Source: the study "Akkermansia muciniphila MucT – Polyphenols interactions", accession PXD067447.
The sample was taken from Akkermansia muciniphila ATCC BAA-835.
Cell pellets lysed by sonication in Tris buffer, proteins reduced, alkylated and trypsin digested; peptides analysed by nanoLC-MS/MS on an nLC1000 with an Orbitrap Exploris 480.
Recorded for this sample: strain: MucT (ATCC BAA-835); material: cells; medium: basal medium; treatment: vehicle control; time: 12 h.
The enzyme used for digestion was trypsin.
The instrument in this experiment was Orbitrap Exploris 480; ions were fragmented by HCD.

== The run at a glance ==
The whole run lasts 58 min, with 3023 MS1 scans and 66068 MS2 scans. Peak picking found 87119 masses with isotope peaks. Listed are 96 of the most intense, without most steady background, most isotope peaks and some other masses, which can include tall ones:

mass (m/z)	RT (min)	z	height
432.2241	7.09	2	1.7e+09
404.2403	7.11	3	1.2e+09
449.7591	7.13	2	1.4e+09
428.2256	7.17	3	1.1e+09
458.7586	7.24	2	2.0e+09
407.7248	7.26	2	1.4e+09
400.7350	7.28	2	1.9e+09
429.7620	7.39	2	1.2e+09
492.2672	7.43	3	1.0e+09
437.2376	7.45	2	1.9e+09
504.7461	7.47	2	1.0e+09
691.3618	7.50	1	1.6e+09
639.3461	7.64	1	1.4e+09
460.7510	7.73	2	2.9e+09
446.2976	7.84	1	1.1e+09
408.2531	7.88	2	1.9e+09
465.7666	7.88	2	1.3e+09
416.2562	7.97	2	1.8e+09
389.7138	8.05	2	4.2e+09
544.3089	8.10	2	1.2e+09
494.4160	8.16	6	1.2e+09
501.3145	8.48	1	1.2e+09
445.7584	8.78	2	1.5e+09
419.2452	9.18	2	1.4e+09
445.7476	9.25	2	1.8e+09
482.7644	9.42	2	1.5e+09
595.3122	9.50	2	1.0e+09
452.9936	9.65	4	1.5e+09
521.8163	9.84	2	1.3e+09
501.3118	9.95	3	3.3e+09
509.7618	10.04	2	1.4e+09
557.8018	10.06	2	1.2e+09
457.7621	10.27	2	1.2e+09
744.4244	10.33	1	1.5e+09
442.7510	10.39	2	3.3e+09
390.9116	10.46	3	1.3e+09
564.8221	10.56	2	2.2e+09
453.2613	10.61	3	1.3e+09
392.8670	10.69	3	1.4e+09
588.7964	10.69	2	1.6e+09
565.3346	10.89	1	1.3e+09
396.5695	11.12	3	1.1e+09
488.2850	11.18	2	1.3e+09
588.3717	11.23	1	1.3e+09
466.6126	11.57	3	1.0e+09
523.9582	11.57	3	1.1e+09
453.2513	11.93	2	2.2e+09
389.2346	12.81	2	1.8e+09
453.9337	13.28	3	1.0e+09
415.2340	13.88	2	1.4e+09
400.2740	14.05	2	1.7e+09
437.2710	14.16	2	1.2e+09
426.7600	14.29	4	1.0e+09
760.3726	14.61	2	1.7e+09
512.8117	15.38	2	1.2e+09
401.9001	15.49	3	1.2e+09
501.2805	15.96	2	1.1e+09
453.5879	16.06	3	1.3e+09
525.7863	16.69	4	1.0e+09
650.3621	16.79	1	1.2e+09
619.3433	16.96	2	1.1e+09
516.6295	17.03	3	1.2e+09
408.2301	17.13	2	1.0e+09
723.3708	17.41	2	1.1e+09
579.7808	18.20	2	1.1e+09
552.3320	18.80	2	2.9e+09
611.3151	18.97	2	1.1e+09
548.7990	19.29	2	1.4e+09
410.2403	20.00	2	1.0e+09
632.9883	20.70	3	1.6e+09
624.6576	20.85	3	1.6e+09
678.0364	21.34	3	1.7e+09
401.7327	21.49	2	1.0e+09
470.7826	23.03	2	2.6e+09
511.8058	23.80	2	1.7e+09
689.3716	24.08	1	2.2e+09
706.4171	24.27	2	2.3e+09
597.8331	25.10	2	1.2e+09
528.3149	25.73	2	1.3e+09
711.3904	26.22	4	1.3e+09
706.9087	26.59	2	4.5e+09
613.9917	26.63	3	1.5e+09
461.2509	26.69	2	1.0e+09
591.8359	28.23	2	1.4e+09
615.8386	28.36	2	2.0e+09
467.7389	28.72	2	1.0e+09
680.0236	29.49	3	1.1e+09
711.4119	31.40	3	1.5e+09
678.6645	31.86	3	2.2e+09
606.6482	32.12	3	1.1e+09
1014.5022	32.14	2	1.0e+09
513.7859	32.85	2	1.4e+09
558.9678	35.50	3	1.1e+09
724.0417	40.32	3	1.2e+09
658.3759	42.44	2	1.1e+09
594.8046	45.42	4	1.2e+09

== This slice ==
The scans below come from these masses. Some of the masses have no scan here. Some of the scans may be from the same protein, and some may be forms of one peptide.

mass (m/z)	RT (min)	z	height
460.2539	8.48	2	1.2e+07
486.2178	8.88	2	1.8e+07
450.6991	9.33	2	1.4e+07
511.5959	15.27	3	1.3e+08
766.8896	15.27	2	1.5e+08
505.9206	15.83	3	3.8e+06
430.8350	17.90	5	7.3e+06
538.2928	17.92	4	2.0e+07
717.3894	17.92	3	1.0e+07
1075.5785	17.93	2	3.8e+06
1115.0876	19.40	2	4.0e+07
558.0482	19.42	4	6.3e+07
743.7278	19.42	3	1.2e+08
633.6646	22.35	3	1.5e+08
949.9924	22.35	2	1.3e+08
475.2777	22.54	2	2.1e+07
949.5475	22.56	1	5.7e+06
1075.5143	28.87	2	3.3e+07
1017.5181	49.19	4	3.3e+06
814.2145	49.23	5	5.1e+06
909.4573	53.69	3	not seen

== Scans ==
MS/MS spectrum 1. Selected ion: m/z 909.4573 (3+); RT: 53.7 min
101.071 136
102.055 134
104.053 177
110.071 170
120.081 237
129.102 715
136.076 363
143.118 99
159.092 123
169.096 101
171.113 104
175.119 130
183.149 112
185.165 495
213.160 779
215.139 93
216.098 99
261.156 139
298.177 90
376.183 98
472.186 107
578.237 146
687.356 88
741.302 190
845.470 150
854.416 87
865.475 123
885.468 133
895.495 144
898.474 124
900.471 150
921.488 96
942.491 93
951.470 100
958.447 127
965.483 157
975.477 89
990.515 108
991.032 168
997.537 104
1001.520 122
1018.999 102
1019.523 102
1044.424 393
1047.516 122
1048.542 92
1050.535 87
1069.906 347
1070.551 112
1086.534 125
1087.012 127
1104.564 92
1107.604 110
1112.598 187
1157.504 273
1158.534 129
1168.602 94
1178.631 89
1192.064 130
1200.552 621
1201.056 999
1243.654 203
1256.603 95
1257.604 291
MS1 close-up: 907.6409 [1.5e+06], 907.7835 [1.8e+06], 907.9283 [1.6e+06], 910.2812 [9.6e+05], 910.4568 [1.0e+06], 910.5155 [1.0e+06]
Proposed peptide: LVIPMNEGPFGKWVISCIYSDDGGK with an M+1 precursor - favoured, 75% or LVIPMN[+0.9840]EGPFGKWVISCIYSDDGGK - outside chance, 10%
Annotation (first sequence): Imm-E = 102.055 | Imm-M = 104.053 | Imm-F = 120.081 | y1-18 = 129.102 | Imm-Y = 136.076 | Imm-W = 159.092 | a2 = 185.165 | b2 = 213.160 | y3 = 261.156 | y4 = 376.183 | int. PMNE = 472.186 | y6 = 578.237 | y7 = 741.302 | y10 = 1044.424 | y11 = 1157.504 | y22^2 = 1200.552 | y22^2 iso1 = 1201.056 | y12 = 1256.603 | y12 iso1 = 1257.604

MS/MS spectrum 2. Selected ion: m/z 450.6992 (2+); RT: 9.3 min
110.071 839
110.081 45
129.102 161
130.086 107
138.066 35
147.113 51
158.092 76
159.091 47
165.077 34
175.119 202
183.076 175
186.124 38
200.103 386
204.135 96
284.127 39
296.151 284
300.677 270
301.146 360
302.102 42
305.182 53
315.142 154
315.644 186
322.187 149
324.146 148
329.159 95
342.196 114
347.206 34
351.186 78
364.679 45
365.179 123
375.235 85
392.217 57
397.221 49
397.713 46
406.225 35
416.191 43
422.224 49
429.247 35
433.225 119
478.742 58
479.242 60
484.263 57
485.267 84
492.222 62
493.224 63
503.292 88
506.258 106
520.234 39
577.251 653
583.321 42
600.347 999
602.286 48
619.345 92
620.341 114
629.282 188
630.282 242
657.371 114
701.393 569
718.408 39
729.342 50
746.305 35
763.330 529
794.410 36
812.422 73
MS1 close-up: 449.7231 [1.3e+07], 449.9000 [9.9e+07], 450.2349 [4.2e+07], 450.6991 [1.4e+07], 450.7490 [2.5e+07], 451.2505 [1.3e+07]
Proposed peptide: HWGAGNCR - secure, 98%
Annotation: Imm-H = 110.071 | y1-17 = 158.092 | Imm-W = 159.091 | y1 = 175.119 | a2 = 296.151 | b2 = 324.146 | y5 = 520.234 | y6 = 577.251 | y7-17 = 746.305 | y7 = 763.330
Further peaks fit a co-eluting peptide: GRDYHVINSTGK (3+), giving y1 = 147.113 | y2 = 204.135 | y3 = 305.182 | b3 = 329.159 | y4 = 392.217 | b4 = 492.222 | y5 = 506.258 | y6 = 619.345 | b5 = 629.282 | y7 = 718.408

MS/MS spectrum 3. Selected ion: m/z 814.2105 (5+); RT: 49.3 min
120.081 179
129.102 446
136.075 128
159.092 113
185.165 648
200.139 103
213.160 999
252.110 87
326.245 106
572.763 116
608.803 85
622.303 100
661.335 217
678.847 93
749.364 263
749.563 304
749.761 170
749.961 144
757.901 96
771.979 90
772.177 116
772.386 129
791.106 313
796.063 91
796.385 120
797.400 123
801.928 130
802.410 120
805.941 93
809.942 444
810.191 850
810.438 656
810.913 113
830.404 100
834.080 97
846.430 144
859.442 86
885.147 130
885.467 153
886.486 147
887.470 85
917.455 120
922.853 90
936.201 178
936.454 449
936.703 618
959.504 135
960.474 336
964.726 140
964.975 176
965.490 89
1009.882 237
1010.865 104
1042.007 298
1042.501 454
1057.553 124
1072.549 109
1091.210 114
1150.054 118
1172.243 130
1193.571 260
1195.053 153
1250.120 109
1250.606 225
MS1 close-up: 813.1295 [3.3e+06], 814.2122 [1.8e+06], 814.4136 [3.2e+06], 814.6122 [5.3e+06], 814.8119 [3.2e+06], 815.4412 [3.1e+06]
Proposed peptide: LVIPMNEGPFGKWVISCIYSDDGGKSWKLGQPTANMK - probable, 90%
Annotation: Imm-F = 120.081 | y1-18 = 129.102 | Imm-Y = 136.075 | Imm-W = 159.092 | a2 = 185.165 | b2 = 213.160 | b3 = 326.245 | y6 = 661.335 | y15^2 = 801.928 | y8 = 846.430 | y16^2 = 859.442 | y9 = 959.504 | y18^2 = 960.474 | y19^2 = 1042.007 | y19^2 iso1 = 1042.501 | y21^2 = 1150.054 | y22^2 = 1193.571 | y23^2 = 1250.120

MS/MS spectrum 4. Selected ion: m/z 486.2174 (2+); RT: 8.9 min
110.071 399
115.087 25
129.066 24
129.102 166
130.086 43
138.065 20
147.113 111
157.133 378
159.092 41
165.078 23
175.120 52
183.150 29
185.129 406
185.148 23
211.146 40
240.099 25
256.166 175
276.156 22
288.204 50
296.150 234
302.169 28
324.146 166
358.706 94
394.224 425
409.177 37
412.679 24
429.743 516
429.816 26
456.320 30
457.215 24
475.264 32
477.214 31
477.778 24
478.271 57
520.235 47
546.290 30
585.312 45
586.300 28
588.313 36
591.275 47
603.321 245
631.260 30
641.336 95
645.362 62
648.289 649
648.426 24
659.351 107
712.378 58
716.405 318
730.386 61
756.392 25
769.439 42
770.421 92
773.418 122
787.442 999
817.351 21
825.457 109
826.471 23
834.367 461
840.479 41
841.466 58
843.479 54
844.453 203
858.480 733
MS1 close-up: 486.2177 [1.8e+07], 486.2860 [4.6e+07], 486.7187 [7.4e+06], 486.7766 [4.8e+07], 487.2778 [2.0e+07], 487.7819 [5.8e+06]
Compared with scan 2, the neutral mass is about 71.04 Da heavier. The peaks in common include scan 2's b2 and y1. Moved by the same mass: scan 2's y5 to 591.275, y6 to 648.289, y7 to 834.367.
Proposed peptide: HWGAGNC[+71.0371]R - favoured, 70% or none of these - outside chance, 30%
Annotation: Imm-H = 110.071 | Imm-W = 159.092 | y1 = 175.120 | a2 = 296.150 | b2 = 324.146 | y7-17^2 = 409.177 | parent-18^2 = 477.214 | y4 = 520.235 | y5 = 591.275 | y6-17 = 631.260 | y6 = 648.289 | y7-17 = 817.351 | y7 = 834.367

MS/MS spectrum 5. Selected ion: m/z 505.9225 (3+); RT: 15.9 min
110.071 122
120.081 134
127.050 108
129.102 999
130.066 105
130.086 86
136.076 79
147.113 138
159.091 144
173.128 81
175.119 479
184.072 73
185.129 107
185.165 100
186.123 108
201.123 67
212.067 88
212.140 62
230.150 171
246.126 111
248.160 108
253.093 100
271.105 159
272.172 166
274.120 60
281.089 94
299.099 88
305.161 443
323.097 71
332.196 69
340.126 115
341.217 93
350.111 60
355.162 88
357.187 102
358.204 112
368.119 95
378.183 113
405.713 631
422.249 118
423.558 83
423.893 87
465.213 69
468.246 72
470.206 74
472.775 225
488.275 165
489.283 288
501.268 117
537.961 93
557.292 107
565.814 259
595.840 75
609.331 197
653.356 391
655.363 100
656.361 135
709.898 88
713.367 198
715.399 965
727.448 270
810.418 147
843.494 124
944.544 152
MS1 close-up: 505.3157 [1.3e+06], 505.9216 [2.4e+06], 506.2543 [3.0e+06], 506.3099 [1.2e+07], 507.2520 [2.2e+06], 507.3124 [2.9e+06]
Proposed peptide: N[-17.0265]GGSSWTKPQEITK - favoured, 70% or none of these - outside chance, 30%
Annotation: a2 = 127.050 | y1-18 = 129.102 | y1-17 = 130.086 | y1 = 147.113 | Imm-W = 159.091 | a3 = 184.072 | b3 = 212.067 | y2-18 = 230.150 | y2 = 248.160 | a4 = 271.105 | b4-18 = 281.089 | b4 = 299.099 | int. PQE = 355.162 | y6^2 = 358.204 | b5-18 = 368.119 | y7^2 = 422.249 | int. PQEI = 468.246 | y8^2 = 472.775 | y9^2 = 565.814 | y10^2 = 609.331 | y6 = 715.399 | y7 = 843.494 | y8 = 944.544

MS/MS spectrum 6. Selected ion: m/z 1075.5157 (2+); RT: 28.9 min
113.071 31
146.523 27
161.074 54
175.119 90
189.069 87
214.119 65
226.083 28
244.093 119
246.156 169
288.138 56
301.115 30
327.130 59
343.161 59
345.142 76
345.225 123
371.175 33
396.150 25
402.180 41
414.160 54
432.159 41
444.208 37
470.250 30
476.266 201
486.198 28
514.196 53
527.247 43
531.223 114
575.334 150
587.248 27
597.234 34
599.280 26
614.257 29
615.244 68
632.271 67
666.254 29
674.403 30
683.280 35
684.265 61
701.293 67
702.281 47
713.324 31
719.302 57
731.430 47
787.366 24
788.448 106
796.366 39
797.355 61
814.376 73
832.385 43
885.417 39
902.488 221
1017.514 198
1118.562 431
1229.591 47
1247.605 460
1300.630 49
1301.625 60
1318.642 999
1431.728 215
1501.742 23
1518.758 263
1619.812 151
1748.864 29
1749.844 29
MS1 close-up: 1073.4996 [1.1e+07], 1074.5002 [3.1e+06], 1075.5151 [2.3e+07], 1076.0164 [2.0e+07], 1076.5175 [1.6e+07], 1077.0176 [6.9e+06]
Proposed peptide: GMVNETSIAETDNGGVVMVAR - secure, 99%
Annotation: a2 = 161.074 | y1 = 175.119 | b2 = 189.069 | int. VN = 214.119 | int. NE-18 = 226.083 | int. NE = 244.093 | y2 = 246.156 | b3 = 288.138 | int. NET-18 = 327.130 | int. VNE = 343.161 | int. NET = 345.142 | y3 = 345.225 | b4 = 402.180 | int. VNET = 444.208 | y4 = 476.266 | b5-17 = 514.196 | b5 = 531.223 | y5 = 575.334 | b6-18 = 614.257 | b6-17 = 615.244 | b6 = 632.271 | y6 = 674.403 | b7-18 = 701.293 | b7-17 = 702.281 | b7 = 719.302 | y7 = 731.430 | y8 = 788.448 | b8-18 = 814.376 | b8 = 832.385 | b9-18 = 885.417 | y9 = 902.488 | y10 = 1017.514 | y11 = 1118.562 | y12-18 = 1229.591 | y12 = 1247.605 | y13-18 = 1300.630 | y13-17 = 1301.625 | y13 = 1318.642 | y14 = 1431.728 | y15-17 = 1501.742 | y15 = 1518.758 | y16 = 1619.812 | y17 = 1748.864

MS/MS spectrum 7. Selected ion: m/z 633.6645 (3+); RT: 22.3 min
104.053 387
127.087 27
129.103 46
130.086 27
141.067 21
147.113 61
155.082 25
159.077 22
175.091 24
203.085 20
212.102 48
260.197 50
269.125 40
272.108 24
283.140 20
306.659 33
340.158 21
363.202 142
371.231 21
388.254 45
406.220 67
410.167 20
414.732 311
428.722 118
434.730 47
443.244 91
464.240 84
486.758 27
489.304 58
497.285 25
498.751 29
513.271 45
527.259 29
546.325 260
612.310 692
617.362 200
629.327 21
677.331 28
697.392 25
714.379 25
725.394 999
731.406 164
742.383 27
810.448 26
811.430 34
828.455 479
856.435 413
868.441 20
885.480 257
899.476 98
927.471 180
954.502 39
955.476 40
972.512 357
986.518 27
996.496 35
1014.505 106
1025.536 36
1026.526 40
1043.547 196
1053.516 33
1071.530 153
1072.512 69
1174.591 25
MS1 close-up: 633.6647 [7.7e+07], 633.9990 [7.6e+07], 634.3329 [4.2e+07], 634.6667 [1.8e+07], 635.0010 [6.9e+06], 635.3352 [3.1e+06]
Proposed peptide: RPSGVDIMASGPNAGTQLK - secure, 99%
Annotation: Imm-M = 104.053 | int. GP-28 = 127.087 | y1-18 = 129.103 | y1-17 = 130.086 | int. AS-18 = 141.067 | y1 = 147.113 | int. GP = 155.082 | int. AS = 159.077 | int. MA-28 = 175.091 | int. MA = 203.085 | int. PN = 212.102 | y2 = 260.197 | int. GPN = 269.125 | int. PNA = 283.140 | b6^2 = 306.659 | b7^2 = 363.202 | y3-17 = 371.231 | y3 = 388.254 | y8-17^2 = 406.220 | y8^2 = 414.732 | b8^2 = 428.722 | y9-17^2 = 434.730 | y9^2 = 443.244 | b9^2 = 464.240 | y10^2 = 486.758 | y4 = 489.304 | b5 = 497.285 | b10-18^2 = 498.751 | y11-18^2 = 513.271 | b11-18^2 = 527.259 | y5 = 546.325 | b6 = 612.310 | y6 = 617.362 | b14^2 = 677.331 | y7-17 = 714.379 | b7 = 725.394 | y7 = 731.406 | y15-18^2 = 742.383 | y8-18 = 810.448 | y8-17 = 811.430 | y8 = 828.455 | b8 = 856.435 | y9 = 885.480 | a9 = 899.476 | b9 = 927.471 | y10-18 = 954.502 | y10-17 = 955.476 | y10 = 972.512 | b10-18 = 996.496 | b10 = 1014.505 | y11-18 = 1025.536 | y11-17 = 1026.526 | y11 = 1043.547 | b11-18 = 1053.516 | b11 = 1071.530 | y12 = 1174.591

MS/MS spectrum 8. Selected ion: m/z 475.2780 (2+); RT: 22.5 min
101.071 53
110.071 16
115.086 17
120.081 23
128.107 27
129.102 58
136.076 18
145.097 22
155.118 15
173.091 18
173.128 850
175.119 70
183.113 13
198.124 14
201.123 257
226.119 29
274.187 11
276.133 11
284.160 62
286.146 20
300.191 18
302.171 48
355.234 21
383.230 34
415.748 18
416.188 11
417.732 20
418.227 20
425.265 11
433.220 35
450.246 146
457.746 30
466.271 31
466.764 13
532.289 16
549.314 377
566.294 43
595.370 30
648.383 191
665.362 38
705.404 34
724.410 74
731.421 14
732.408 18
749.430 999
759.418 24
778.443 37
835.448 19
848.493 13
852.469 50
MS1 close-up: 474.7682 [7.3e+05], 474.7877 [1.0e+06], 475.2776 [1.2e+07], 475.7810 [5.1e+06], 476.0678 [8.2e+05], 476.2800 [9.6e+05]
Proposed peptide: TVTVVFQR - secure, 99%
Annotation: Imm-Q = 101.071 | Imm-F = 120.081 | a2 = 173.128 | y1 = 175.119 | b2-18 = 183.113 | b2 = 201.123 | int. FQ = 276.133 | b3-18 = 284.160 | int. VTV = 300.191 | b3 = 302.171 | b4-18 = 383.230 | y7-18^2 = 415.748 | y3-17 = 433.220 | y3 = 450.246 | parent-18^2 = 466.271 | parent-17^2 = 466.764 | y4-17 = 532.289 | y4 = 549.314 | y5 = 648.383 | y6-18 = 731.421 | y6-17 = 732.408 | y6 = 749.430 | y7 = 848.493

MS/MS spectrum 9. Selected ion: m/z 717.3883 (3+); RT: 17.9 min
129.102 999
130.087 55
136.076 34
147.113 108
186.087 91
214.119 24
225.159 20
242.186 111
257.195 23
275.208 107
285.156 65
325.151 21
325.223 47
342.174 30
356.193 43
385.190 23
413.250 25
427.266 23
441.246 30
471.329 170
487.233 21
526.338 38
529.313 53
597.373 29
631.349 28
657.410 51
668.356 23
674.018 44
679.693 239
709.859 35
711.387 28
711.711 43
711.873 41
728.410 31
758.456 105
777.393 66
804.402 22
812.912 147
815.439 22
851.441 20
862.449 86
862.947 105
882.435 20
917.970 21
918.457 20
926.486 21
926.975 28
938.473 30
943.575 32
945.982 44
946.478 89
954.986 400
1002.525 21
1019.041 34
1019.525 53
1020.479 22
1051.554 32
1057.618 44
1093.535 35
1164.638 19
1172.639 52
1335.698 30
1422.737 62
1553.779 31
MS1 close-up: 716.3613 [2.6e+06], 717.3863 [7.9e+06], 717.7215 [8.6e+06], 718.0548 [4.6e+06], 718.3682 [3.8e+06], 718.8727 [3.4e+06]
Proposed peptide: IKGQVAMSYDNGKTWPVKK - secure, 99%
Annotation: y1-18 = 129.102 | y1-17 = 130.087 | Imm-Y = 136.076 | y1 = 147.113 | int. GQ = 186.087 | b2-17 = 225.159 | b2 = 242.186 | y2-18 = 257.195 | y2 = 275.208 | int. GQV = 285.156 | int. PVK = 325.223 | b7-17^2 = 356.193 | int. TWP = 385.190 | int. KGQV = 413.250 | b4 = 427.266 | y4 = 471.329 | b5 = 526.338 | y9^2 = 529.313 | b6 = 597.373 | y5 = 657.410 | y11^2 = 668.356 | y18^3 = 679.693 | parent-18^3 = 711.387 | parent-17^3 = 711.711 | y12^2 = 711.873 | b7 = 728.410 | y6 = 758.456 | y13^2 = 777.393 | y14-17^2 = 804.402 | y14^2 = 812.912 | b8 = 815.439 | y15^2 = 862.449 | y15^2 iso1 = 862.947 | y16-17^2 = 917.970 | y16^2 = 926.486 | b17^2 = 938.473 | y8 = 943.575 | y17-18^2 = 945.982 | y17-17^2 = 946.478 | y17^2 = 954.986 | b18^2 = 1002.525 | y18^2 = 1019.041 | y9 = 1057.618 | b10 = 1093.535 | y10 = 1172.639 | y11 = 1335.698 | y12 = 1422.737 | y13 = 1553.779

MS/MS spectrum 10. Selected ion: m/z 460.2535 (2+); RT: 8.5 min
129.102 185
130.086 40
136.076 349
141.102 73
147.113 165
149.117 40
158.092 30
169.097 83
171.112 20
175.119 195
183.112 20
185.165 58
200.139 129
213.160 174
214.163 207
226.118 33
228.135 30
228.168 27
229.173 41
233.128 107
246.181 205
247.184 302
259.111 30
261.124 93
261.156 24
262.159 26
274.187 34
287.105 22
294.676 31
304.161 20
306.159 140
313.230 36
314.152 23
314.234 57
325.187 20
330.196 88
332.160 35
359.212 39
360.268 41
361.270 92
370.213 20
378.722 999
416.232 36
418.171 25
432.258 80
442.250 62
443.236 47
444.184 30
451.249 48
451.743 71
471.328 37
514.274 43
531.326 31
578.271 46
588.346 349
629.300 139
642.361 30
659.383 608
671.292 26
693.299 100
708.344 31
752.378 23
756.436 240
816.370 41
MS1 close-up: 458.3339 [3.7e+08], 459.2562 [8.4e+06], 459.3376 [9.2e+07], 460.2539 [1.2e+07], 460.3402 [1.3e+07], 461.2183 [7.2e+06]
Proposed peptide: YPAGVKER - secure, 99%
Annotation: Imm-Y = 136.076 | int. PA-28 = 141.102 | y1-17 = 158.092 | int. PA = 169.097 | y1 = 175.119 | int. PAG = 226.118 | int. AGV = 228.135 | a2 = 233.128 | b2 = 261.124 | y5^2 = 294.676 | y2 = 304.161 | b3-18 = 314.152 | int. PAGV = 325.187 | y6^2 = 330.196 | b3 = 332.160 | y7-17^2 = 370.213 | y7^2 = 378.722 | y3 = 432.258 | parent-18^2 = 451.249 | parent-17^2 = 451.743 | y4 = 531.326 | y5 = 588.346 | y6-17 = 642.361 | y6 = 659.383 | y7 = 756.436

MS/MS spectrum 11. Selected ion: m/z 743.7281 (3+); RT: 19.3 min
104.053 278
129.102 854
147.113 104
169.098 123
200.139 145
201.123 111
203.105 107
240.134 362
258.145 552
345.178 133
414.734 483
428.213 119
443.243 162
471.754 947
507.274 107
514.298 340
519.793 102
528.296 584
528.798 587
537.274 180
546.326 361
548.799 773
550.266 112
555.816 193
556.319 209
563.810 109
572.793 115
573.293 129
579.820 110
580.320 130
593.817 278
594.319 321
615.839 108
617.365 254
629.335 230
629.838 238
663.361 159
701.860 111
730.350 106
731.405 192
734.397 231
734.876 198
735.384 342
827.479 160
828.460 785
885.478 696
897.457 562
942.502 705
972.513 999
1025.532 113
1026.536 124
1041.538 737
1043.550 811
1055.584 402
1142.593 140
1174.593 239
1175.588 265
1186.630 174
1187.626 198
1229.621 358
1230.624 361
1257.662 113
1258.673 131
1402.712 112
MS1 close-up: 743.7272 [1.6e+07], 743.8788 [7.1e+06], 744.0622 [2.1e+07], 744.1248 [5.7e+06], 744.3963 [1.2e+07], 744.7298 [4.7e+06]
Relative to scan 7, the neutral mass is about 330.19 Da heavier. Shared peaks include that scan's y7, y8, y8^2, y9, y9^2, y10, y11 and y12. Moved by the same mass, divided by the ion's charge: scan 7's b5 to 827.479 (b8 here), b6 to 942.502 (b9 here), b6^2 to 471.754 (b9^2 here), b7 to 1055.584 (b10 here), b7^2 to 528.296 (b10^2 here).
Proposed peptide: TTKRPSGVDIMASGPNAGTQLK - secure, 99%
Annotation: Imm-M = 104.053 | y1-18 = 129.102 | y1 = 147.113 | b2 = 203.105 | y8^2 = 414.734 | y9^2 = 443.243 | b9^2 = 471.754 | b10^2 = 528.296 | b10^2 iso1 = 528.798 | y5 = 546.326 | b11^2 = 593.817 | b11^2 iso1 = 594.319 | y6 = 617.365 | b12^2 = 629.335 | b12^2 iso1 = 629.838 | y14^2 = 701.860 | y7 = 731.405 | b8 = 827.479 | y8 = 828.460 | y9 = 885.478 | b9 = 942.502 | y10 = 972.513 | y11-18 = 1025.532 | y11-18 iso1 = 1026.536 | y11 = 1043.550 | b10 = 1055.584 | y12 = 1174.593 | y12 iso1 = 1175.588 | b11 = 1186.630 | b11 iso1 = 1187.626 | b12 = 1257.662 | b12 iso1 = 1258.673 | y14 = 1402.712

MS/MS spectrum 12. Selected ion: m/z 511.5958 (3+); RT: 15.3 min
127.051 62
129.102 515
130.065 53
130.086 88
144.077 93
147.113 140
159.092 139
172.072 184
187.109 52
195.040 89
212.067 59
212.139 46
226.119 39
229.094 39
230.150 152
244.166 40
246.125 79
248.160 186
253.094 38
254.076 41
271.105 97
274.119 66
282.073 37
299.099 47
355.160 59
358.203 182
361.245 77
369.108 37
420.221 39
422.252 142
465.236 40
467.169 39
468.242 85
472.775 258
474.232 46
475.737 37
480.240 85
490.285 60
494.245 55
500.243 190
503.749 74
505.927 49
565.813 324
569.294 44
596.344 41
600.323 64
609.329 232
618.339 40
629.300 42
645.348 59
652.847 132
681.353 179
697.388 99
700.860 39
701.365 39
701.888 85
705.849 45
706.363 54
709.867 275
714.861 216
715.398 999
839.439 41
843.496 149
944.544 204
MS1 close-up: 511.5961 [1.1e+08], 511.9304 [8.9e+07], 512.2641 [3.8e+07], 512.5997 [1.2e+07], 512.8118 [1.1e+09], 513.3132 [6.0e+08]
Proposed peptide: NGGSSWTKPQEITK - secure, 99%
Annotation: y1-18 = 129.102 | y1-17 = 130.086 | a2 = 144.077 | y1 = 147.113 | Imm-W = 159.092 | b2 = 172.072 | b3-17 = 212.067 | int. PQ = 226.119 | b3 = 229.094 | y2-18 = 230.150 | int. SW-28 = 246.125 | y2 = 248.160 | int. SW = 274.119 | b4-17 = 299.099 | int. PQE = 355.160 | y6^2 = 358.203 | y3 = 361.245 | y7^2 = 422.252 | int. PQEI = 468.242 | y8^2 = 472.775 | y4 = 490.285 | y9^2 = 565.813 | int. PQEIT = 569.294 | y10-18^2 = 600.323 | y10^2 = 609.329 | y5 = 618.339 | y11^2 = 652.847 | y12^2 = 681.353 | y6-18 = 697.388 | y13-18^2 = 700.860 | y13-18^2 iso1 = 701.365 | y13^2 = 709.867 | y6 = 715.398 | y7 = 843.496 | y8 = 944.544

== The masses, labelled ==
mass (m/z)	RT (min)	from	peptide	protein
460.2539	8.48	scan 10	YPAGVKER	exo-alpha-sialidase (B2UPI5)
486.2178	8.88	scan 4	HWGAGNC[+71.0371]R (uncertain)	exo-alpha-sialidase (B2UPI5), if the peptide is right
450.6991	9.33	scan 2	HWGAGNCR	exo-alpha-sialidase (B2UPI5)
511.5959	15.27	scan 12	NGGSSWTKPQEITK	exo-alpha-sialidase (B2UPI5)
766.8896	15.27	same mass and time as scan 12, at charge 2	NGGSSWTKPQEITK	exo-alpha-sialidase (B2UPI5)
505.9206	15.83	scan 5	N[-17.0265]GGSSWTKPQEITK (uncertain)	exo-alpha-sialidase (B2UPI5), if the peptide is right
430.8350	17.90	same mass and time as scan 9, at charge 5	IKGQVAMSYDNGKTWPVKK	exo-alpha-sialidase (B2UPI5)
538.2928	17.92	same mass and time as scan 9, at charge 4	IKGQVAMSYDNGKTWPVKK	exo-alpha-sialidase (B2UPI5)
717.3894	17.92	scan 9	IKGQVAMSYDNGKTWPVKK	exo-alpha-sialidase (B2UPI5)
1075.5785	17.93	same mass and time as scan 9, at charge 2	IKGQVAMSYDNGKTWPVKK	exo-alpha-sialidase (B2UPI5)
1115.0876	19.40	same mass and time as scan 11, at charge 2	TTKRPSGVDIMASGPNAGTQLK	exo-alpha-sialidase (B2UPI5)
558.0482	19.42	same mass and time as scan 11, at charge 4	TTKRPSGVDIMASGPNAGTQLK	exo-alpha-sialidase (B2UPI5)
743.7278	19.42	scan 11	TTKRPSGVDIMASGPNAGTQLK	exo-alpha-sialidase (B2UPI5)
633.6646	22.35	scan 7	RPSGVDIMASGPNAGTQLK	exo-alpha-sialidase (B2UPI5)
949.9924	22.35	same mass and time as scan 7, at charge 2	RPSGVDIMASGPNAGTQLK	exo-alpha-sialidase (B2UPI5)
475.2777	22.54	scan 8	TVTVVFQR	exo-alpha-sialidase (B2UPI5)
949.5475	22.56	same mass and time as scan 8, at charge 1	TVTVVFQR	exo-alpha-sialidase (B2UPI5)
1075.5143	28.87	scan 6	GMVNETSIAETDNGGVVMVAR	exo-alpha-sialidase (B2UPI5)
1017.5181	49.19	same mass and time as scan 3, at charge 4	LVIPMNEGPFGKWVISCIYSDDGGKSWKLGQPTANMK	exo-alpha-sialidase (B2UPI5)
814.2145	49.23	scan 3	LVIPMNEGPFGKWVISCIYSDDGGKSWKLGQPTANMK	exo-alpha-sialidase (B2UPI5)
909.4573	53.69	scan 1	LVIPMNEGPFGKWVISCIYSDDGGK with an M+1 precursor (uncertain)	exo-alpha-sialidase (B2UPI5)

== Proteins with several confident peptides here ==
- Scans 1, 2, 3, 6, 7, 8, 9, 10, 11 and 12: 10 peptides of exo-alpha-sialidase (Amuc_0625, B2UPI5). These scans cover residues 135-150, 173-208, 216-281 and 339-357 of its 419 residues. Scans 4 and 5 may belong here too.